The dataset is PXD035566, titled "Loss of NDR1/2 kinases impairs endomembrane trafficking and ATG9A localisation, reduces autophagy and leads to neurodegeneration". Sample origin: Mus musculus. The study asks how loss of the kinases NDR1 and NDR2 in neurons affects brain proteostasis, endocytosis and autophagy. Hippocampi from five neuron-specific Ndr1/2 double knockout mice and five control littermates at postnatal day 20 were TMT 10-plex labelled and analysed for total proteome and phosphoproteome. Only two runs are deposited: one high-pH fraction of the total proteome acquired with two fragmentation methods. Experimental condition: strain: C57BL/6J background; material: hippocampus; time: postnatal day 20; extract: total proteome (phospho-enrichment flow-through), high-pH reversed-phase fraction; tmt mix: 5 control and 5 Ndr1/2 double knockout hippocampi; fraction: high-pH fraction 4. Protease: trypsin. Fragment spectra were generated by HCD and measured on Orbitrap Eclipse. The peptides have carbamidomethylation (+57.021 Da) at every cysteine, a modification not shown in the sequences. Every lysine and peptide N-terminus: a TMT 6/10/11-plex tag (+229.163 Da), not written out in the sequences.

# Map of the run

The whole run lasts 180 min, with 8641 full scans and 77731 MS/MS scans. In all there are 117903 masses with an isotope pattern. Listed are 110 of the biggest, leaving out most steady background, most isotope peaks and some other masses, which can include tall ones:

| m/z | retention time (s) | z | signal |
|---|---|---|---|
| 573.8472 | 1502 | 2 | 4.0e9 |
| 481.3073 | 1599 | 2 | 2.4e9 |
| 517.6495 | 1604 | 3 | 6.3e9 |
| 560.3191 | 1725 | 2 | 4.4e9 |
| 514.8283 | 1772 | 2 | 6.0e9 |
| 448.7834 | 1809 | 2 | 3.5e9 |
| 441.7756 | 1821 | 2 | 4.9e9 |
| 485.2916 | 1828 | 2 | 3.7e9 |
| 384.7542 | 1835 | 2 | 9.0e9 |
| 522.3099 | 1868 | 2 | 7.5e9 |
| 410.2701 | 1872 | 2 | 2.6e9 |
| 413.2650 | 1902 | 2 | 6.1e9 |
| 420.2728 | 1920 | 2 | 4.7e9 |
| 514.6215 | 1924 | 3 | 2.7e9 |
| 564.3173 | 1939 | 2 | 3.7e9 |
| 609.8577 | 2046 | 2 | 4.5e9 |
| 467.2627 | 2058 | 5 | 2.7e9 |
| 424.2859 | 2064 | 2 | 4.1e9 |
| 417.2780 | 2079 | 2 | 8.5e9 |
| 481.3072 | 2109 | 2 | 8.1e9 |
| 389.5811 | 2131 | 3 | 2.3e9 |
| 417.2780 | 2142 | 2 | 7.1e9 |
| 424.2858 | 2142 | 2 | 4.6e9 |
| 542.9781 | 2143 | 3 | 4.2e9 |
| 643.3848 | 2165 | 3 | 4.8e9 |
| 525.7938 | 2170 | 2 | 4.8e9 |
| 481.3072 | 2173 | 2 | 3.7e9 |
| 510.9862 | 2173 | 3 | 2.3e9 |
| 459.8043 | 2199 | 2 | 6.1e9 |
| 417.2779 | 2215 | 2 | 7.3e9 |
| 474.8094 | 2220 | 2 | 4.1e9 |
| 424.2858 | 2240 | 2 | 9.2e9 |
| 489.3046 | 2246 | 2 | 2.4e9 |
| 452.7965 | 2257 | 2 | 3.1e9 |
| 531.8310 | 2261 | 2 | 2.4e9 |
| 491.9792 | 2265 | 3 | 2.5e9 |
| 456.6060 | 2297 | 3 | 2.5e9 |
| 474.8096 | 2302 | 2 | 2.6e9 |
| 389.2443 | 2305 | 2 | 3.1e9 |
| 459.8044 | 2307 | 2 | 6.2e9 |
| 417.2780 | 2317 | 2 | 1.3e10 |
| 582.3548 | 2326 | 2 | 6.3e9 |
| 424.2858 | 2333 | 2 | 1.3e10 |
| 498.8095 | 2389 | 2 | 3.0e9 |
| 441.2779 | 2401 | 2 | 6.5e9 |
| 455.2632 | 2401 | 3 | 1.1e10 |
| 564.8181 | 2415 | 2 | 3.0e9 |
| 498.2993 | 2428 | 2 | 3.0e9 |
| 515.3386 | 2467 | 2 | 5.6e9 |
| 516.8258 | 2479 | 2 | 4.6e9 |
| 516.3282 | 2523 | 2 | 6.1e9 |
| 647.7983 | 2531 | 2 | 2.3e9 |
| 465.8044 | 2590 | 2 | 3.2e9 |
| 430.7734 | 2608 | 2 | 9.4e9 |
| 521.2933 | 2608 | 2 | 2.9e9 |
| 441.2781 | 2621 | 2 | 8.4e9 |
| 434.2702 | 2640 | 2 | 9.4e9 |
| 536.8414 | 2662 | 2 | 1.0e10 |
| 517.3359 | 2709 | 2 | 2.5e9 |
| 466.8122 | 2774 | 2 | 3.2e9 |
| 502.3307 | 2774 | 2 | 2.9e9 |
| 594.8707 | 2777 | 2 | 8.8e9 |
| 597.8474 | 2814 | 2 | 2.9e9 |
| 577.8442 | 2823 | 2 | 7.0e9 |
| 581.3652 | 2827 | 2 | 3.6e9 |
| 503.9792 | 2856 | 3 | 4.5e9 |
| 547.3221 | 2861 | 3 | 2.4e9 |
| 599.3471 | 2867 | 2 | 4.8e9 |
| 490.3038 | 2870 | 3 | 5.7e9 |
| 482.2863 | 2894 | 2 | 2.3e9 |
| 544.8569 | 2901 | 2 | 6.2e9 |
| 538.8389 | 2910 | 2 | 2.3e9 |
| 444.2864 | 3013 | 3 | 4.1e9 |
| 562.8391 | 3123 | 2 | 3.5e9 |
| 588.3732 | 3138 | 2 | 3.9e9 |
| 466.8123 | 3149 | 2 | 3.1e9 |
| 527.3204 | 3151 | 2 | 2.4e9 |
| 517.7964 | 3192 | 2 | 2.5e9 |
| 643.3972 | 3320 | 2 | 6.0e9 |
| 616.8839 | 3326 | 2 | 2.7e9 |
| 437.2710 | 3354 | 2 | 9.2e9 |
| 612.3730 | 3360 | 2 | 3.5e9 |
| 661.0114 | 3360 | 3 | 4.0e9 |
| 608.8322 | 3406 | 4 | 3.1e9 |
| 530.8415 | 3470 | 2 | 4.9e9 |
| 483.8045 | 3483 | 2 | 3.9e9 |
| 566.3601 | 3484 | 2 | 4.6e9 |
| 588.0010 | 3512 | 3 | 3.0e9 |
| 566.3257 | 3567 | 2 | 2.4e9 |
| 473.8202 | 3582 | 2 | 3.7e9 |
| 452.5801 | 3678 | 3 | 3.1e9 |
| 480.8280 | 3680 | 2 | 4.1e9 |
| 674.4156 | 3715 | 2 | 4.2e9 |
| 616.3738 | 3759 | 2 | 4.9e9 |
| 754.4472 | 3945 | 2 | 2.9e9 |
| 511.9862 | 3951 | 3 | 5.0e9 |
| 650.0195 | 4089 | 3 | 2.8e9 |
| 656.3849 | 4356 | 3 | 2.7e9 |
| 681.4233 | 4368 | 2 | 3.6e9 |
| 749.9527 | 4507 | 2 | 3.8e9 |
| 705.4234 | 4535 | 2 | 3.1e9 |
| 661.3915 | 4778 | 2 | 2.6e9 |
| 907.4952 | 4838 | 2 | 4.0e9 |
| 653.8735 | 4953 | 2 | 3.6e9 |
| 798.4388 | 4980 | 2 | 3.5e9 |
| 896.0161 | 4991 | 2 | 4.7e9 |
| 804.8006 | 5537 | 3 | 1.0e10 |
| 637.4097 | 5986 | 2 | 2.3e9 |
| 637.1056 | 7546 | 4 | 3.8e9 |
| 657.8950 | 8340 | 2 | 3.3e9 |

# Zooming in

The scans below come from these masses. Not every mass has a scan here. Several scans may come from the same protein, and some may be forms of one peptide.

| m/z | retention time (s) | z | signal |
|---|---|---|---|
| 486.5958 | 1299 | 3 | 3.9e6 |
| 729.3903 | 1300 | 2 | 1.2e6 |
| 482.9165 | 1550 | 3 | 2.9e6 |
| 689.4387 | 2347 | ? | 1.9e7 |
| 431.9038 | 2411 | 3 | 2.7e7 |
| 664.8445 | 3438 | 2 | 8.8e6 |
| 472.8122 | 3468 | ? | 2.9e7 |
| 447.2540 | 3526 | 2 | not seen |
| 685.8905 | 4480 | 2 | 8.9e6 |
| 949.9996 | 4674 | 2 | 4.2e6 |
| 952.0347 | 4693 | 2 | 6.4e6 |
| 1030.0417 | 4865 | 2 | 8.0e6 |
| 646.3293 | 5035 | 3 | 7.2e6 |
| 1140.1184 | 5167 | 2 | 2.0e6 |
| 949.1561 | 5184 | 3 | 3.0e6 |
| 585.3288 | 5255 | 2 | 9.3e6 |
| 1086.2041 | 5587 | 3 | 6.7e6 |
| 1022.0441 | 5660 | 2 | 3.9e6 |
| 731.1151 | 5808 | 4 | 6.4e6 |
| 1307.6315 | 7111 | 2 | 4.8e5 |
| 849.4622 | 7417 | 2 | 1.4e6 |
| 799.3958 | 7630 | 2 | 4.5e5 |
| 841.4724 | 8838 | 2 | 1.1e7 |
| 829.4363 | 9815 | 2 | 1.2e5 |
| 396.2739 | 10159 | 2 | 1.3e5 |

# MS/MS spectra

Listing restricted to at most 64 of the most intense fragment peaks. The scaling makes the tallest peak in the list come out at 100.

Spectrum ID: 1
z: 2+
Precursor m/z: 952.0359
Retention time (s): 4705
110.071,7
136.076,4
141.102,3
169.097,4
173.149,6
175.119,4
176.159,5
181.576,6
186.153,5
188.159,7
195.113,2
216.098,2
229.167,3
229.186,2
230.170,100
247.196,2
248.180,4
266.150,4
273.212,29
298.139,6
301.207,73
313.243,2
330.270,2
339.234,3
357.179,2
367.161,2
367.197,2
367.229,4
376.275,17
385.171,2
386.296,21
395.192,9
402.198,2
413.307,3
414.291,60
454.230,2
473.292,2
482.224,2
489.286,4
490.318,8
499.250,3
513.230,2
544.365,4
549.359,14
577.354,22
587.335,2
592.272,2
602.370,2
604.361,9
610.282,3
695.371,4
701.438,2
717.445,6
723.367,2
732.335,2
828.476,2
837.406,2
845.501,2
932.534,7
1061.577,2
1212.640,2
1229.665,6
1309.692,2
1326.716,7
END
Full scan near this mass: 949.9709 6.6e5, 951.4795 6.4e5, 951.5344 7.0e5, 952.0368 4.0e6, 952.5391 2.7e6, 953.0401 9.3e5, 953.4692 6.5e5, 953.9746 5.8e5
Sequence: ALYPPAESQLNNK
Probability correct: 99%
Annotation: imm Y = 136.076, internal PA-CO = 141.102, internal PA = 169.097, internal PP = 195.113, internal SQ = 216.098, whole tag = 230.170, internal PPA = 266.150, a1 = 273.212, internal PAE = 298.139, b1 = 301.207, y1 = 376.275, internal PAES = 385.171, a2 = 386.296, internal PPAE = 395.192, b2 = 414.291, y2-NH3 = 473.292, internal PPAES = 482.224, y2 = 490.318, internal PAESQ = 513.230, a3 = 549.359, b3 = 577.354, y3-NH3 = 587.335, y3 = 604.361, internal PPAESQ = 610.282, y4 = 717.445, y5-NH3 = 828.476, y5 = 845.501, y6 = 932.534, y7 = 1061.577, y9-NH3 = 1212.640, y9 = 1229.665, y10-NH3 = 1309.692, y10 = 1326.716

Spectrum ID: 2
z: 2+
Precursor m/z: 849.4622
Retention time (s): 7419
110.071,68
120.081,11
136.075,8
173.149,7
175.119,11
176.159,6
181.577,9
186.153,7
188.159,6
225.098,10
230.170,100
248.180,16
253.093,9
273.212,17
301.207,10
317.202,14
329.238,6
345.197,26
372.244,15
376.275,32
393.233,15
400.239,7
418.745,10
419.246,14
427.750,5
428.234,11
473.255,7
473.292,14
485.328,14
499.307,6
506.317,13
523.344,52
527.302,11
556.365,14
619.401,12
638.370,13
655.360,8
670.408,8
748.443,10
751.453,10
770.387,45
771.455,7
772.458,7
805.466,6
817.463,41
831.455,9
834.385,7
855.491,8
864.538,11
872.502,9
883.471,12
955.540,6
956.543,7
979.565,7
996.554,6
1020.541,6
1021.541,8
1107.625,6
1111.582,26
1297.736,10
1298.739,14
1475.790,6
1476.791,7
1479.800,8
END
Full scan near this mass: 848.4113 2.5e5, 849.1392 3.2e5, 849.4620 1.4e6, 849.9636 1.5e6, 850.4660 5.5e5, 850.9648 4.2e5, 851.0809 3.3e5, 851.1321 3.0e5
Sequence: DM(ox)VQDLLDFK
Probability correct: 99%
Annotation: imm F = 120.081, whole tag = 230.170, a1 = 317.202, b1 = 345.197, y1 = 376.275, b2-CH4SO = 428.234, y2-NH3 = 506.317, y2 = 523.344, b3-CH4SO = 527.302, y3 = 638.370, b4-CH4SO = 655.360, y4 = 751.453, b5-CH4SO = 770.387, prec-CH4SO(2+) = 817.463, b5 = 834.385, y5 = 864.538, b6-CH4SO = 883.471, y6 = 979.565, b7-CH4SO = 996.554, y7 = 1107.625, b8-CH4SO = 1111.582

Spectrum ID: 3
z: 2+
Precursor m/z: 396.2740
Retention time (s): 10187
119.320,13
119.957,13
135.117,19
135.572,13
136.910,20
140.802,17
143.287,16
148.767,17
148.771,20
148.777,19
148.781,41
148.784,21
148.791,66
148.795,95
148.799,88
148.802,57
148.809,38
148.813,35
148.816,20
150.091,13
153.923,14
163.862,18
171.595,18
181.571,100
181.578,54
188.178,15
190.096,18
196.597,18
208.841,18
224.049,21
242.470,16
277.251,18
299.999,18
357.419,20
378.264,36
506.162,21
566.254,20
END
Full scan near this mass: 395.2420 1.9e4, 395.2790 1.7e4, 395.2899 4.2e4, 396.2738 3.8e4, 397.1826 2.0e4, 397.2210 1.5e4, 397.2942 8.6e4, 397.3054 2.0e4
Sequence: no reliable match

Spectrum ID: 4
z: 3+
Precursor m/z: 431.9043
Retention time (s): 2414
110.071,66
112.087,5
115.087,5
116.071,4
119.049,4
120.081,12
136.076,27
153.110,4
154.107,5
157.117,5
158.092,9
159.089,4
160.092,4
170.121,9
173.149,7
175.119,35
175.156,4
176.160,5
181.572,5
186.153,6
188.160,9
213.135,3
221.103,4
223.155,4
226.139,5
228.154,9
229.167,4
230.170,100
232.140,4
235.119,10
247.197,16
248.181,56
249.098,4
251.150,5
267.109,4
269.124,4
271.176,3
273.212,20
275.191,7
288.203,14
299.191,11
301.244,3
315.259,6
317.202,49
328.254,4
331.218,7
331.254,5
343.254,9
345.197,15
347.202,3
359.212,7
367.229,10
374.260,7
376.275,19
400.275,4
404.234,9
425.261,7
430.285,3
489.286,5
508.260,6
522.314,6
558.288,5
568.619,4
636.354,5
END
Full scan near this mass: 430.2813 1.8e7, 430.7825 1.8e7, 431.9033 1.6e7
Sequence: no confident match

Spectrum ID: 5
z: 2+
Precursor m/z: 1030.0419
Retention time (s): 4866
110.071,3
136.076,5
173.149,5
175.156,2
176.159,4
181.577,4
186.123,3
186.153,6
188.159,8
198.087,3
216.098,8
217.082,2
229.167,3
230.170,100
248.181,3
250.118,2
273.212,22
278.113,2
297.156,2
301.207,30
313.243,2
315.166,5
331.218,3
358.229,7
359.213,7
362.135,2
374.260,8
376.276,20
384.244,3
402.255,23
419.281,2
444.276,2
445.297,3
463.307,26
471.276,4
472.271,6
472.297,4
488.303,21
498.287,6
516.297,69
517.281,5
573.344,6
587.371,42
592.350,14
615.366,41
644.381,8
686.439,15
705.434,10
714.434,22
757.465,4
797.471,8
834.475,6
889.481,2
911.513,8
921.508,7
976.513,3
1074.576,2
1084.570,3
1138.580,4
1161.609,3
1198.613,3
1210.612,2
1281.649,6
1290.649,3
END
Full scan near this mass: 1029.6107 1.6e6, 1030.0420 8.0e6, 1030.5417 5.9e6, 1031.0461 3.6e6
Sequence: ATNVVM(ox)NYSEIESK
Probability correct: 99%
Annotation: imm Y = 136.076, internal TN-H2O = 198.087, internal TN = 216.098, internal SE = 217.082, whole tag = 230.170, internal NY-CO = 250.118, a1 = 273.212, internal NY = 278.113, internal TNV-H2O = 297.156, b1 = 301.207, internal TNV = 315.166, a2 = 374.260, y1 = 376.276, b2-H2O = 384.244, b2 = 402.255, y2-H2O = 445.297, y2 = 463.307, a3 = 488.303, b3-H2O = 498.287, b3 = 516.297, a4 = 587.371, y3 = 592.350, b4 = 615.366, a5 = 686.439, y4 = 705.434, b5 = 714.434, b6-CH4SO = 797.471, y5 = 834.475, b7-CH4SO = 911.513, y6 = 921.508, b8-CH4SO = 1074.576, y7 = 1084.570, b8 = 1138.580, b9-CH4SO = 1161.609, y8 = 1198.613, y9-CH4SO = 1281.649, b10-CH4SO = 1290.649

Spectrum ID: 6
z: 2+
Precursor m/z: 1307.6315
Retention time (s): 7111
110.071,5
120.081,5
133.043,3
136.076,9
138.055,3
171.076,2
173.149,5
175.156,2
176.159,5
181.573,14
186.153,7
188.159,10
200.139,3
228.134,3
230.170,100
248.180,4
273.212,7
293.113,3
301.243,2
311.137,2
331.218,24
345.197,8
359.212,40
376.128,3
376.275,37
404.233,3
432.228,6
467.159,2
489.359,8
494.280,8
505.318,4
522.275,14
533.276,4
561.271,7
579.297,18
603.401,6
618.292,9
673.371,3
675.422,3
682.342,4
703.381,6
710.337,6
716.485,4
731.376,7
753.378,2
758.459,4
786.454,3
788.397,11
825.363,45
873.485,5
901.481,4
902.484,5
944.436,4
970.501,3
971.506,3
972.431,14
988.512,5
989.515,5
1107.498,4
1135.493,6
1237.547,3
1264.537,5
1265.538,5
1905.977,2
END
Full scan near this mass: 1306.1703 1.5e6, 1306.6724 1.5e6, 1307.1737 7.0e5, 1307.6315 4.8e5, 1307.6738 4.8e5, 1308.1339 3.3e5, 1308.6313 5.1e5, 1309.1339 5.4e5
Sequence: EYGMDFYETSACTNLNIK
Probability correct: 99%
Annotation: imm F = 120.081, imm C(cam) = 133.043, imm Y = 136.076, internal NL-CO = 200.139, internal NL = 228.134, whole tag = 230.170, internal YE = 293.113, internal FY = 311.137, a1 = 331.218, b1 = 359.212, internal CTN = 376.128, y1 = 376.275, internal YGMD = 467.159, y2 = 489.359, a2 = 494.280, b2 = 522.275, b3 = 579.297, y3 = 603.401, a4 = 682.342, b4 = 710.337, y4 = 716.485, y11-H2O(2+) = 731.376, b5 = 825.363, a6 = 944.436, b6 = 972.431, a7 = 1107.498, b7 = 1135.493, b8 = 1264.537, b8 isotope = 1265.538
Looks chimeric with: DSEGLGISIIGM(ox)GAGADM(ox)GLEK [z=2] - b2 = 432.228, y2 = 505.318, b3 = 561.271, b4 = 618.292, y4 = 675.422, b6 = 788.397, b7 = 901.481, b8 = 988.512

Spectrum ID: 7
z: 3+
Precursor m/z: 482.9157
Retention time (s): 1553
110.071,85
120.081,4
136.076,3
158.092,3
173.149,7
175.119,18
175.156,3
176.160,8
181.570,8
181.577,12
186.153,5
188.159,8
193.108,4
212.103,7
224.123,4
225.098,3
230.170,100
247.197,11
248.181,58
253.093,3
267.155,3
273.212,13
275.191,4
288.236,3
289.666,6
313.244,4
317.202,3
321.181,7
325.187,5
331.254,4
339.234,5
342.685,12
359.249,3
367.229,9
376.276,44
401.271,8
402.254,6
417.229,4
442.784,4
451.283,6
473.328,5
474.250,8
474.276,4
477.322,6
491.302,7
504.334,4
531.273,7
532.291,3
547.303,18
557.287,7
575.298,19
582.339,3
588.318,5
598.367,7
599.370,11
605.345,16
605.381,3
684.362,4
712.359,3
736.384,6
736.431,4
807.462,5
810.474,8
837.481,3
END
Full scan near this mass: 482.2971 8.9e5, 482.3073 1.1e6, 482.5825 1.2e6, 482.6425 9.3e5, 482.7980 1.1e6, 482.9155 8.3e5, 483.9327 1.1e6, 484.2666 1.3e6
Sequence: unknown

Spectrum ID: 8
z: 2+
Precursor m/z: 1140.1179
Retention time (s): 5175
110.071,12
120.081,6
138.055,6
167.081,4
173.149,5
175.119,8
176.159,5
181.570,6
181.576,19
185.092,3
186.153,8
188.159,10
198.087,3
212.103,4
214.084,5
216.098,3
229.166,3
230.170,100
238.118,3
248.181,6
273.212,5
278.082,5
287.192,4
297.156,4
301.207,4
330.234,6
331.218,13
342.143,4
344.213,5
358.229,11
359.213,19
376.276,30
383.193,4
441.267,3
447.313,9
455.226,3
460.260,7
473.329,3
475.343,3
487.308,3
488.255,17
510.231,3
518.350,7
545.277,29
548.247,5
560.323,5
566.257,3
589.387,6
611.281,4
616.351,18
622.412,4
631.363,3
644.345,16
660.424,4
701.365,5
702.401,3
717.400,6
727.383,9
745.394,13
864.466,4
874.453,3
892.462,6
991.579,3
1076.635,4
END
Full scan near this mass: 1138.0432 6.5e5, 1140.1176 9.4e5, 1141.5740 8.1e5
Sequence: EEGVTFPSAGSQTVAAAAK
Probability correct: 99%
Annotation: imm F = 120.081, internal SAG-H2O = 198.087, internal SAG = 216.098, whole tag = 230.170, a1 = 331.218, b1 = 359.213, y1 = 376.276, y2 = 447.313, a2 = 460.260, b2 = 488.255, y3 = 518.350, b3 = 545.277, y4 = 589.387, a4 = 616.351, b4 = 644.345, y5 = 660.424, a5 = 717.400, b5-H2O = 727.383, b5 = 745.394, a6 = 864.466, b6-H2O = 874.453, b6 = 892.462

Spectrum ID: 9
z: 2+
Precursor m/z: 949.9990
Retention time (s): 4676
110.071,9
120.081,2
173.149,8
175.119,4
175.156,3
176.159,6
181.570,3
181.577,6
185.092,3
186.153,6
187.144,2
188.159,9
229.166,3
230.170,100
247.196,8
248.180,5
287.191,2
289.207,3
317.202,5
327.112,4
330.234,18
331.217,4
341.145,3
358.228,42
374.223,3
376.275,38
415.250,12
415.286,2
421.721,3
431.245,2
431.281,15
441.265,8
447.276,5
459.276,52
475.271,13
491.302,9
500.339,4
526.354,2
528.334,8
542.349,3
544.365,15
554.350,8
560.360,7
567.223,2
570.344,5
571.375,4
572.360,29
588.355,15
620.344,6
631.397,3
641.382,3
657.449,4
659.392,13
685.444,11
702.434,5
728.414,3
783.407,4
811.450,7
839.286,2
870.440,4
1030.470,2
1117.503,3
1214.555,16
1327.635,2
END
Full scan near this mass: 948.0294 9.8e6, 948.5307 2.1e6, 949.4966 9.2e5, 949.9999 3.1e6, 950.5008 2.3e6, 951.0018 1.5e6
Sequence: QTILPSCSYEDK
Probability correct: 99%
Annotation: internal PS = 185.092, whole tag = 230.170, a1 = 330.234, b1 = 358.228, y1 = 376.275, a2 = 431.281, b2-H2O = 441.265, b2 = 459.276, y2 = 491.302, a3 = 544.365, b3-H2O = 554.350, b3 = 572.360, y3 = 620.344, a4 = 657.449, b4 = 685.444, y4 = 783.407, y5 = 870.440, y6 = 1030.470, y7 = 1117.503, y8 = 1214.555, y9 = 1327.635

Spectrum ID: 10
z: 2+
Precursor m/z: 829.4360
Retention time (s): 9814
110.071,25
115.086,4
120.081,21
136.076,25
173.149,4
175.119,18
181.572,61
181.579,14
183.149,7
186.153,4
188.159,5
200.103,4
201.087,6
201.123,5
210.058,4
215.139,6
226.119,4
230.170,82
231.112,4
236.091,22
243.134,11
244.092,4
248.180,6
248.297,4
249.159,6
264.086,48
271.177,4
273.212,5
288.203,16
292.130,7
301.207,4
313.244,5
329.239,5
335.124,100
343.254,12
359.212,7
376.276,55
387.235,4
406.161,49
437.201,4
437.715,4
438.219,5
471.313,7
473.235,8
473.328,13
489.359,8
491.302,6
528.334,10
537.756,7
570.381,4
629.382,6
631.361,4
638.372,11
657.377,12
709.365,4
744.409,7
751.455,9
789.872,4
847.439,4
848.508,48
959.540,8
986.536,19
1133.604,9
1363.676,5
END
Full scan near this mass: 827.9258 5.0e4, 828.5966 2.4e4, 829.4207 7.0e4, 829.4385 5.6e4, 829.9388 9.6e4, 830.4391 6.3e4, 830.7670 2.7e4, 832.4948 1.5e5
Sequence: none found

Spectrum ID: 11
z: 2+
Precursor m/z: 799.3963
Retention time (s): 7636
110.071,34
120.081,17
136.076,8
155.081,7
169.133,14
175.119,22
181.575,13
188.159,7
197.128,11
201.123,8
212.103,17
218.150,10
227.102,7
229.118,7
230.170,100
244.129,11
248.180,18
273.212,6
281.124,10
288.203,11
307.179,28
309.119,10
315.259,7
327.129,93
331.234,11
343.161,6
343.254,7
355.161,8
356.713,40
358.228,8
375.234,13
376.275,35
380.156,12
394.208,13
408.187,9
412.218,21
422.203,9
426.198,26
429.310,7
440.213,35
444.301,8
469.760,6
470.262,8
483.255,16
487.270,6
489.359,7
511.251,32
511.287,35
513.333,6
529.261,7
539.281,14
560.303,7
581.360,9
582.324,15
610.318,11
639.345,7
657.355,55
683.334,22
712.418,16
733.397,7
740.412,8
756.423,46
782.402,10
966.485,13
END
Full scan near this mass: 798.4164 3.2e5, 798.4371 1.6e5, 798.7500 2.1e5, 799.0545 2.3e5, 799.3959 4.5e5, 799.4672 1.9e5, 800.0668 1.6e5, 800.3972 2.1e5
Sequence: none found

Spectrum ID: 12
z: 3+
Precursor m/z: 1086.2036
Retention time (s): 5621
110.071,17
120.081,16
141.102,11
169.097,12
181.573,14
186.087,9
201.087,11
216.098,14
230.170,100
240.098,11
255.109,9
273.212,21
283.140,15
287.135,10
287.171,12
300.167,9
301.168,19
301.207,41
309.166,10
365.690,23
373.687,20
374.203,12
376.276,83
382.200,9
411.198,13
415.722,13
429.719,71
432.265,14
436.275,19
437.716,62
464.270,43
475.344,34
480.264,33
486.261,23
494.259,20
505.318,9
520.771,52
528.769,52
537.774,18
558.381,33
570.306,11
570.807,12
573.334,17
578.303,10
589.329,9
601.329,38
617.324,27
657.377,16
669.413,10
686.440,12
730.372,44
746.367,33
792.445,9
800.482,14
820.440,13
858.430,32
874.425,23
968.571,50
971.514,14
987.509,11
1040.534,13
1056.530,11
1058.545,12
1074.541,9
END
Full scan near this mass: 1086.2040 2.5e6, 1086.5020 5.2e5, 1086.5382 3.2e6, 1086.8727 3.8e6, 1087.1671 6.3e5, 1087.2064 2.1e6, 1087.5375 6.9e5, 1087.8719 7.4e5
Sequence: no confident match

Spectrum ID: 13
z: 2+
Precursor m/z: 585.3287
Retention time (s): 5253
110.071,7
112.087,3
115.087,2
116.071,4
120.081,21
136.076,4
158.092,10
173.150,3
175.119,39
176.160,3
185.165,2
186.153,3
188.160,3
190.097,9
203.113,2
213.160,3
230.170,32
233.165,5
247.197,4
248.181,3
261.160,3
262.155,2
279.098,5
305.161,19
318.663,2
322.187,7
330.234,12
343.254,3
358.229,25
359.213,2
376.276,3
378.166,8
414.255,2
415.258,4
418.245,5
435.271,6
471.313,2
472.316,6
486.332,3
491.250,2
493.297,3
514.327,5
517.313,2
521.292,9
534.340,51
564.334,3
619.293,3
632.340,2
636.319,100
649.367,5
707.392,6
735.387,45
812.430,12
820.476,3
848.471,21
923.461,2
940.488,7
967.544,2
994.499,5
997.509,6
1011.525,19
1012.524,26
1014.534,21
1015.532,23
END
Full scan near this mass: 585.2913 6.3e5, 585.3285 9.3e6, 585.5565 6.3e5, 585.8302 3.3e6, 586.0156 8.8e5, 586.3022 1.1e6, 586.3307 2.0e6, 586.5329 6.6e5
Sequence: QYDVLFR
Probability correct: 99%
Annotation: imm R-NH3 = 112.087, imm F = 120.081, imm Y = 136.076, y1-NH3 = 158.092, y1 = 175.119, internal VL-CO = 185.165, internal VL = 213.160, whole tag = 230.170, internal LF-CO = 233.165, internal LF = 261.160, internal YD = 279.098, y2-NH3 = 305.161, y2 = 322.187, a1 = 330.234, b1 = 358.229, internal YDV = 378.166, y3-NH3 = 418.245, y3 = 435.271, internal YDVL = 491.250, a2 = 493.297, y4-NH3 = 517.313, b2 = 521.292, y4 = 534.340, b3-NH3 = 619.293, y5-NH3 = 632.340, b3 = 636.319, y5 = 649.367, a4 = 707.392, b4 = 735.387, y6 = 812.430, a5 = 820.476, b5 = 848.471

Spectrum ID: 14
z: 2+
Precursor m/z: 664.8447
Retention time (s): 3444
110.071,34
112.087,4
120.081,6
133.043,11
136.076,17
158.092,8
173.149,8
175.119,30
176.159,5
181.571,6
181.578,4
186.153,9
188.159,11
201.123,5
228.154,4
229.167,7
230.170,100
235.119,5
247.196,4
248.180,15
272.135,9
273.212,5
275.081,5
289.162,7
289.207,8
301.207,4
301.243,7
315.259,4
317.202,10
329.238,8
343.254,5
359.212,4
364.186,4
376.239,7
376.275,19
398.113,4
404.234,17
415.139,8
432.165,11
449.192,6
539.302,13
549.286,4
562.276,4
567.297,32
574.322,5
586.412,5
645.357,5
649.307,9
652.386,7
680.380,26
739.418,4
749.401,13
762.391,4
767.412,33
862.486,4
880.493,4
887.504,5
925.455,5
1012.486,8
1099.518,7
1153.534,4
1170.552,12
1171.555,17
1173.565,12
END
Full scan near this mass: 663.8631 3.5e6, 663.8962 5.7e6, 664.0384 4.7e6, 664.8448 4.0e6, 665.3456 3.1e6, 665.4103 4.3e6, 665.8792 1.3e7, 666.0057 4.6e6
Sequence: SSYISICNR
Probability correct: 99%
Annotation: imm R-NH3 = 112.087, imm C(cam) = 133.043, imm Y = 136.076, y1-NH3 = 158.092, y1 = 175.119, internal IS = 201.123, whole tag = 230.170, y2-NH3 = 272.135, internal CN = 275.081, y2 = 289.162, a1 = 289.207, b1 = 317.202, internal SYI = 364.186, a2 = 376.239, b2 = 404.234, y3-NH3 = 432.165, y3 = 449.192, a3 = 539.302, b3-H2O = 549.286, y4 = 562.276, b3 = 567.297, y5 = 649.307, a4 = 652.386, b4 = 680.380, a5 = 739.418, b5-H2O = 749.401, y6 = 762.391, b5 = 767.412, b6-H2O = 862.486, b6 = 880.493, y7 = 925.455, y8 = 1012.486

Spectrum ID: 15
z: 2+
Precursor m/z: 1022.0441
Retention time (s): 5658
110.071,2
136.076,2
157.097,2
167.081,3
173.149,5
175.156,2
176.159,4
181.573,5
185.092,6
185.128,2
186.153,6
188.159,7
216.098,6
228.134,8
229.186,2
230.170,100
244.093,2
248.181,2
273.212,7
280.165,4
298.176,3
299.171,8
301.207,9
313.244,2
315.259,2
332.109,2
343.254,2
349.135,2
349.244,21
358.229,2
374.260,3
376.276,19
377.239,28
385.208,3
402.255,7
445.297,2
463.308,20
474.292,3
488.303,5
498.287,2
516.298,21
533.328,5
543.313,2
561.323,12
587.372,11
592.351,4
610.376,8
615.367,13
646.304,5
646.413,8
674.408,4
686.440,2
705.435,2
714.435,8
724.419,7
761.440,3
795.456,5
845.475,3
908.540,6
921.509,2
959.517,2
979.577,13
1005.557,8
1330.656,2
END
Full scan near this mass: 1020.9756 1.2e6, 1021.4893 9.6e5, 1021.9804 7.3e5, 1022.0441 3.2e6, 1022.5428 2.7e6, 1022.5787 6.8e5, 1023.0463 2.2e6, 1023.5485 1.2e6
Relative to scan 5, the neutral mass is about 16.00 Da lighter. Shared peaks include scan 5's b3, b4, b5, y1, y2, y3, y4 and y6.
Sequence: ATNVVMNYSEIESK
Probability correct: 99%
Annotation: imm Y = 136.076, whole tag = 230.170, a1 = 273.212, b1 = 301.207, a2 = 374.260, y1 = 376.276, b2 = 402.255, y2-H2O = 445.297, y2 = 463.308, a3 = 488.303, b3-H2O = 498.287, b3 = 516.298, a4 = 587.372, y3 = 592.351, b4 = 615.367, a5 = 686.440, y4 = 705.435, b5 = 714.435, b6 = 845.475, y6 = 921.509, b7 = 959.517

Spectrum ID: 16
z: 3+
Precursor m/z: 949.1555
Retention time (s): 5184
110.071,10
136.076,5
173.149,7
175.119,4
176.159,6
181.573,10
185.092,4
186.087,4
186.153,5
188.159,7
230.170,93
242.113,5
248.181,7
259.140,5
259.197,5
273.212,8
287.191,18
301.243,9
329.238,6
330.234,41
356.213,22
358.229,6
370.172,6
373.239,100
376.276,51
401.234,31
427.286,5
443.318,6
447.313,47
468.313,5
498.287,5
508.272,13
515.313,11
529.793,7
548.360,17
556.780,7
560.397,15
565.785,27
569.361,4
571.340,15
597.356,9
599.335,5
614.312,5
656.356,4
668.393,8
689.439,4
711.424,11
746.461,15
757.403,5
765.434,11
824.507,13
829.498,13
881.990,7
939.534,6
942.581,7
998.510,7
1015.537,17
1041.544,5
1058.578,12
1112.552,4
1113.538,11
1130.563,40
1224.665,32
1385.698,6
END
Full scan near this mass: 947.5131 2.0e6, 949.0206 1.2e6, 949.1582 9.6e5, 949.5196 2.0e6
Sequence: VREATNDDPWGPSGQLM(ox)GEIAK
Probability correct: 90%
Annotation: whole tag = 230.170, internal GPS = 242.113, a1 = 301.243, b1 = 329.238, internal PSGQ = 370.172, y1 = 376.276, y2 = 447.313, b2-NH3 = 468.313, b7(2+) = 508.272, b8-H2O(2+) = 556.780, y3 = 560.397, b8(2+) = 565.785, b3-NH3 = 597.356, b9(2+) = 614.312, b4-NH3 = 668.393, y4 = 689.439, y5 = 746.461, y6-CH4SO = 829.498, y7-CH4SO = 942.581, b7-NH3 = 998.510, b7 = 1015.537, b8-H2O = 1112.552, b8-NH3 = 1113.538, b8 = 1130.563

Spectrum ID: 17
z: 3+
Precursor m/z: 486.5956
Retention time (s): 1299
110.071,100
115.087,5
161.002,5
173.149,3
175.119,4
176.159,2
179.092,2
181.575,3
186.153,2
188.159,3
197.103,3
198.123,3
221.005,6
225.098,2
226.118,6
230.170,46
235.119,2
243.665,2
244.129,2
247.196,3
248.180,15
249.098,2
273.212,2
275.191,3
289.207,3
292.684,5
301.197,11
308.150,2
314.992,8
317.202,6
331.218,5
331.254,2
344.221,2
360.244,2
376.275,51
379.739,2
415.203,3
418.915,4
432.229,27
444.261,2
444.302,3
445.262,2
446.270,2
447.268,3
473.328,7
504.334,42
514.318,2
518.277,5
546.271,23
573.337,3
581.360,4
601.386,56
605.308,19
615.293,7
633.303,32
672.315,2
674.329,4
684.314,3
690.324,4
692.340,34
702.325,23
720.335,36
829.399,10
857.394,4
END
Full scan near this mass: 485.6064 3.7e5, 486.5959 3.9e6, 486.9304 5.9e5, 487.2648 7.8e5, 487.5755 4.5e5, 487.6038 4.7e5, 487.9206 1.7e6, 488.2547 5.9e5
Sequence: SDNSSHPQK
Probability correct: 99%
Annotation: imm H = 110.071, internal SH-CO = 197.103, internal PQ-CO = 198.123, internal SH = 225.098, internal PQ = 226.118, whole tag = 230.170, internal HP = 235.119, a1 = 289.207, y3-NH3(2+) = 292.684, y3(2+) = 301.197, b1 = 317.202, y1 = 376.275, b2 = 432.229, y2 = 504.334, a3 = 518.277, b3 = 546.271, y3 = 601.386, a4 = 605.308, b4-H2O = 615.293, b4 = 633.303, a5 = 692.340, b5-H2O = 702.325, b5 = 720.335, a6 = 829.399, b6 = 857.394

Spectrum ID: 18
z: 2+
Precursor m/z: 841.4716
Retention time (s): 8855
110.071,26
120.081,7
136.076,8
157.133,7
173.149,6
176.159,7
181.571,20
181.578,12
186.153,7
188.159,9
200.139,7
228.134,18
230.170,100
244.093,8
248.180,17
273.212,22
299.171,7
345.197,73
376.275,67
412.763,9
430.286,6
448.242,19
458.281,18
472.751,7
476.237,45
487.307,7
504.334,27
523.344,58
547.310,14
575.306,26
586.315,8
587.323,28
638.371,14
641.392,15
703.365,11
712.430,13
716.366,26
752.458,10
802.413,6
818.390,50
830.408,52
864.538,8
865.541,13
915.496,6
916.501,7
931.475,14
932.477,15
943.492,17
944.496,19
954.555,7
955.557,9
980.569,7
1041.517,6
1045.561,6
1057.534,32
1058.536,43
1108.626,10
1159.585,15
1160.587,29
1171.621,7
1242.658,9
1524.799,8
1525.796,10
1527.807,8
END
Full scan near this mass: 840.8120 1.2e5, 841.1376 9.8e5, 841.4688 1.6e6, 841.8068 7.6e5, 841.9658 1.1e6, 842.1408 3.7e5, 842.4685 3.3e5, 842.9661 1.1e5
Against scan 2, the neutral mass is about 15.98 Da lighter. Shared peaks include scan 2's b1, y1, y2, y3 and y5. Shifted by that mass: that scan's b5 to 818.390.
Sequence: DMVQDLLDFK
Probability correct: 90%
Annotation: imm F = 120.081, whole tag = 230.170, b1 = 345.197, y1 = 376.275, a2 = 448.242, b2 = 476.237, y2 = 523.344, a3 = 547.310, b3 = 575.306, y3 = 638.371, b4 = 703.365, b5 = 818.390, y5 = 864.538, b6 = 931.475, b6 isotope = 932.477, b8 = 1159.585

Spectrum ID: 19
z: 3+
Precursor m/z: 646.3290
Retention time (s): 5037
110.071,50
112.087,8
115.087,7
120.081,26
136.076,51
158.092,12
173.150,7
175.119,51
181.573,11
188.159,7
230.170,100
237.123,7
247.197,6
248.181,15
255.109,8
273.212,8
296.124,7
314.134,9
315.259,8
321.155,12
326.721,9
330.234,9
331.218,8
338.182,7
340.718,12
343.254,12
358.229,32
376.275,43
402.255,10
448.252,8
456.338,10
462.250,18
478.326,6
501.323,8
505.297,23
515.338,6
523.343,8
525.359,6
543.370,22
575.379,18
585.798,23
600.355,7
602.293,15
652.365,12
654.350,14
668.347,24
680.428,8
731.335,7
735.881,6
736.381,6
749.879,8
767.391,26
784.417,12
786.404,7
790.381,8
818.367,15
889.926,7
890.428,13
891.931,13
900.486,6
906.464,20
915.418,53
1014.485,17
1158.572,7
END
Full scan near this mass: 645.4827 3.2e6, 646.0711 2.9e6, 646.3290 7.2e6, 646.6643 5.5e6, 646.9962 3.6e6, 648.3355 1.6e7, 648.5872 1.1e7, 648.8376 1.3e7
Sequence: QFFDRVPSEYTYR
Probability correct: 99%
Annotation: imm R-NH3 = 112.087, imm F = 120.081, imm Y = 136.076, y1-NH3 = 158.092, y1 = 175.119, whole tag = 230.170, internal PSE-H2O = 296.124, internal PSE = 314.134, y2-NH3 = 321.155, a1 = 330.234, y2 = 338.182, b1 = 358.229, b5(2+) = 462.250, b2 = 505.297, y9(2+) = 585.798, y4 = 602.293, b3 = 652.365, b9(2+) = 668.347, y5 = 731.335, b10(2+) = 749.879, b4 = 767.391, y12(2+) = 790.381, y6 = 818.367, b5-NH3 = 906.464, y7 = 915.418, y8 = 1014.485

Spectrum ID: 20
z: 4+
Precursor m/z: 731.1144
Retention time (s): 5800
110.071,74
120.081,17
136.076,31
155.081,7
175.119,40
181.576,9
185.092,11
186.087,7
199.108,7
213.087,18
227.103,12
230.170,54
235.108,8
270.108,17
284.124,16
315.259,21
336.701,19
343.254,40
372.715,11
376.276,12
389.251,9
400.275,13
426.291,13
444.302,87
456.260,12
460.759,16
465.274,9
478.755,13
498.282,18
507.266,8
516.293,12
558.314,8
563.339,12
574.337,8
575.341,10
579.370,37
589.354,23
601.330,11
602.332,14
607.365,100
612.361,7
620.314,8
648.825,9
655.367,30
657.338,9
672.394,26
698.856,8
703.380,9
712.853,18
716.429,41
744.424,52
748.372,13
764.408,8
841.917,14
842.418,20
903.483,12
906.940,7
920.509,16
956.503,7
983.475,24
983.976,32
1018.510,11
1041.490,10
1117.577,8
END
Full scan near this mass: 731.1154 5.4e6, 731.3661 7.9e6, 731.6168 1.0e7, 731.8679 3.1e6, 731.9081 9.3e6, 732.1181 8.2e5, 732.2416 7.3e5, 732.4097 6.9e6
Sequence: ITYHPDGPEGQAYEVDFTPPFRR
Probability correct: 99%
Annotation: imm H = 110.071, imm F = 120.081, imm Y = 136.076, internal GP = 155.081, y1 = 175.119, internal PD-CO = 185.092, internal GQ = 186.087, internal TP = 199.108, internal PD = 213.087, internal PE = 227.103, whole tag = 230.170, internal AY = 235.108, internal PDG = 270.108, internal GPE = 284.124, a1 = 315.259, y5(2+) = 336.701, b1 = 343.254, b4(2+) = 372.715, b2-H2O = 426.291, b2 = 444.302, y7(2+) = 460.759, b6(2+) = 478.755, internal PPFR = 498.282, b7(2+) = 507.266, y4-NH3 = 558.314, y4 = 575.341, a3 = 579.370, b3-H2O = 589.354, b3 = 607.365, b9(2+) = 620.314, b10(2+) = 648.825, y5-NH3 = 655.367, y5 = 672.394, b11(2+) = 712.853, a4 = 716.429, b4 = 744.424, b12(2+) = 748.372, y14(2+) = 841.917, y14(2+) isotope = 842.418, y7-NH3 = 903.483, y7 = 920.509, b6 = 956.503, y17(2+) = 983.475, y17(2+) isotope = 983.976, y8-NH3 = 1018.510, y9-NH3 = 1117.577

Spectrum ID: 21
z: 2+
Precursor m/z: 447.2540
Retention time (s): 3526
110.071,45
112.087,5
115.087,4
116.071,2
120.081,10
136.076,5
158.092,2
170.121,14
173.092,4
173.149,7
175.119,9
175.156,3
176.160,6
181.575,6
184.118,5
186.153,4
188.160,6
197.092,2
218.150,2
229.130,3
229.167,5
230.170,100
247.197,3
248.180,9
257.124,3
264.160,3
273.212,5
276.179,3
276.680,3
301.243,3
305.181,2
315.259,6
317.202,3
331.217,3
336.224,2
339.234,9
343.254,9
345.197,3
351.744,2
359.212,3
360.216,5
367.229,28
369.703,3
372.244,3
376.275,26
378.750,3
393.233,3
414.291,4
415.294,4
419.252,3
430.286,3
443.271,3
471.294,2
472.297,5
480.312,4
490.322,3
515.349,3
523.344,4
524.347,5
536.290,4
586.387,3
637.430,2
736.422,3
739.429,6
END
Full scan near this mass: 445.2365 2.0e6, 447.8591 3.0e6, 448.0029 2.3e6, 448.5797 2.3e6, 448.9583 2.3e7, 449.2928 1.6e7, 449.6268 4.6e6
Sequence: no confident match

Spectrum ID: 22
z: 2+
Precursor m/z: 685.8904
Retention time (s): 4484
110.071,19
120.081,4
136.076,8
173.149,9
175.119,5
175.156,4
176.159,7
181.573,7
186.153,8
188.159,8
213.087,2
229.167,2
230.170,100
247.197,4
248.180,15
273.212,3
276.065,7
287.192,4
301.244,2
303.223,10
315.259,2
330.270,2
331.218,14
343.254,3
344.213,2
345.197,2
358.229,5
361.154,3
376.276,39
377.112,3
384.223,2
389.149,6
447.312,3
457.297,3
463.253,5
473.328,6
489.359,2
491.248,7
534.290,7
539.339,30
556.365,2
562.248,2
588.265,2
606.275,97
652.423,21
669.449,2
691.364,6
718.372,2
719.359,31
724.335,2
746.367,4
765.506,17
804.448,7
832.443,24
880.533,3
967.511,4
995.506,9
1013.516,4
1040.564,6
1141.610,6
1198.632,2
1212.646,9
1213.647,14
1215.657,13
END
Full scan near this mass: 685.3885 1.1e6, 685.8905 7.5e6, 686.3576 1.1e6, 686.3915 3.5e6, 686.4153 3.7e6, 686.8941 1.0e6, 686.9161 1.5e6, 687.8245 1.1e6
Sequence: TCDILYK
Probability correct: 99%
Annotation: imm Y = 136.076, whole tag = 230.170, internal CD = 276.065, a1 = 303.223, b1 = 331.218, y1 = 376.276, internal CDI = 389.149, a2 = 463.253, b2 = 491.248, y2 = 539.339, b3-H2O = 588.265, b3 = 606.275, y3 = 652.423, a4 = 691.364, b4 = 719.359, y4 = 765.506, a5 = 804.448, b5 = 832.443, y5 = 880.533, a6 = 967.511, b6 = 995.506, y6 = 1040.564

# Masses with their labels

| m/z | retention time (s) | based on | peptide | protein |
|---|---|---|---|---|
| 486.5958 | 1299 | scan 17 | SDNSSHPQK | S1pr1 |
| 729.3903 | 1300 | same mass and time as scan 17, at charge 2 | SDNSSHPQK | S1pr1 |
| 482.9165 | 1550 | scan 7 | not assigned | - |
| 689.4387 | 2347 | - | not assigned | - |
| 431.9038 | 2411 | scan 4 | not assigned | - |
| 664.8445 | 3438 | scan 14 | SSYISICNR | Gfra2 |
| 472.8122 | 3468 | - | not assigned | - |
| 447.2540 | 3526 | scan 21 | not assigned | - |
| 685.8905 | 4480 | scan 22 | TCDILYK | S1pr1 |
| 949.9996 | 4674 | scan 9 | QTILPSCSYEDK | Gfra2 |
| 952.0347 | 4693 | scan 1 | ALYPPAESQLNNK | Stam2 |
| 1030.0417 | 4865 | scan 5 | ATNVVM(ox)NYSEIESK | a variant or close relative of Clint1 |
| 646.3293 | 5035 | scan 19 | QFFDRVPSEYTYR | Gfra2 |
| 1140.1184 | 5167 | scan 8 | EEGVTFPSAGSQTVAAAAK | Stam2 |
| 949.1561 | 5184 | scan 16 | VREATNDDPWGPSGQLM(ox)GEIAK | Clint1 |
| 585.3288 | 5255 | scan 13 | QYDVLFR | Rab15 |
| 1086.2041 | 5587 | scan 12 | not assigned | - |
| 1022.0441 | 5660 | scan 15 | ATNVVMNYSEIESK | a variant or close relative of Clint1 |
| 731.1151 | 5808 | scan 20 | ITYHPDGPEGQAYEVDFTPPFRR | Kars1 |
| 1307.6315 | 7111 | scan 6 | EYGMDFYETSACTNLNIK | Rab15 |
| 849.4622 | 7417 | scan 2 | DM(ox)VQDLLDFK | Cul4a |
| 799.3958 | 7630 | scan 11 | not assigned | - |
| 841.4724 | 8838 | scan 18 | DMVQDLLDFK | Cul4a |
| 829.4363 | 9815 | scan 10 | not assigned | - |
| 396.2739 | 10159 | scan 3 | not assigned | - |

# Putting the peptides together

- Scans 1 and 8: 2 peptides of Signal transducing adapter molecule 2 (Stam2, O88811). These scans cover residues 138-156 and 190-202 of its 523 residues.
- Scans 5, 15 and 16: 2 peptides of Clathrin interactor 1 (Clint1, Q99KN9) or of its close relatives.
- Scans 6 and 13: 2 peptides of Ras-related protein Rab-15 (Rab15, Q8K386). These scans cover residues 4-10 and 142-159 of its 212 residues.
- Scans 9, 14 and 19: 3 peptides of GDNF family receptor alpha-2 (Gfra2, O08842). These scans cover residues 179-187, 206-218 and 235-246 of its 464 residues.
- Scans 17 and 22: 2 peptides of Sphingosine 1-phosphate receptor 1 (S1pr1, O08530). These scans cover residues 286-292 and 355-363 of its 382 residues.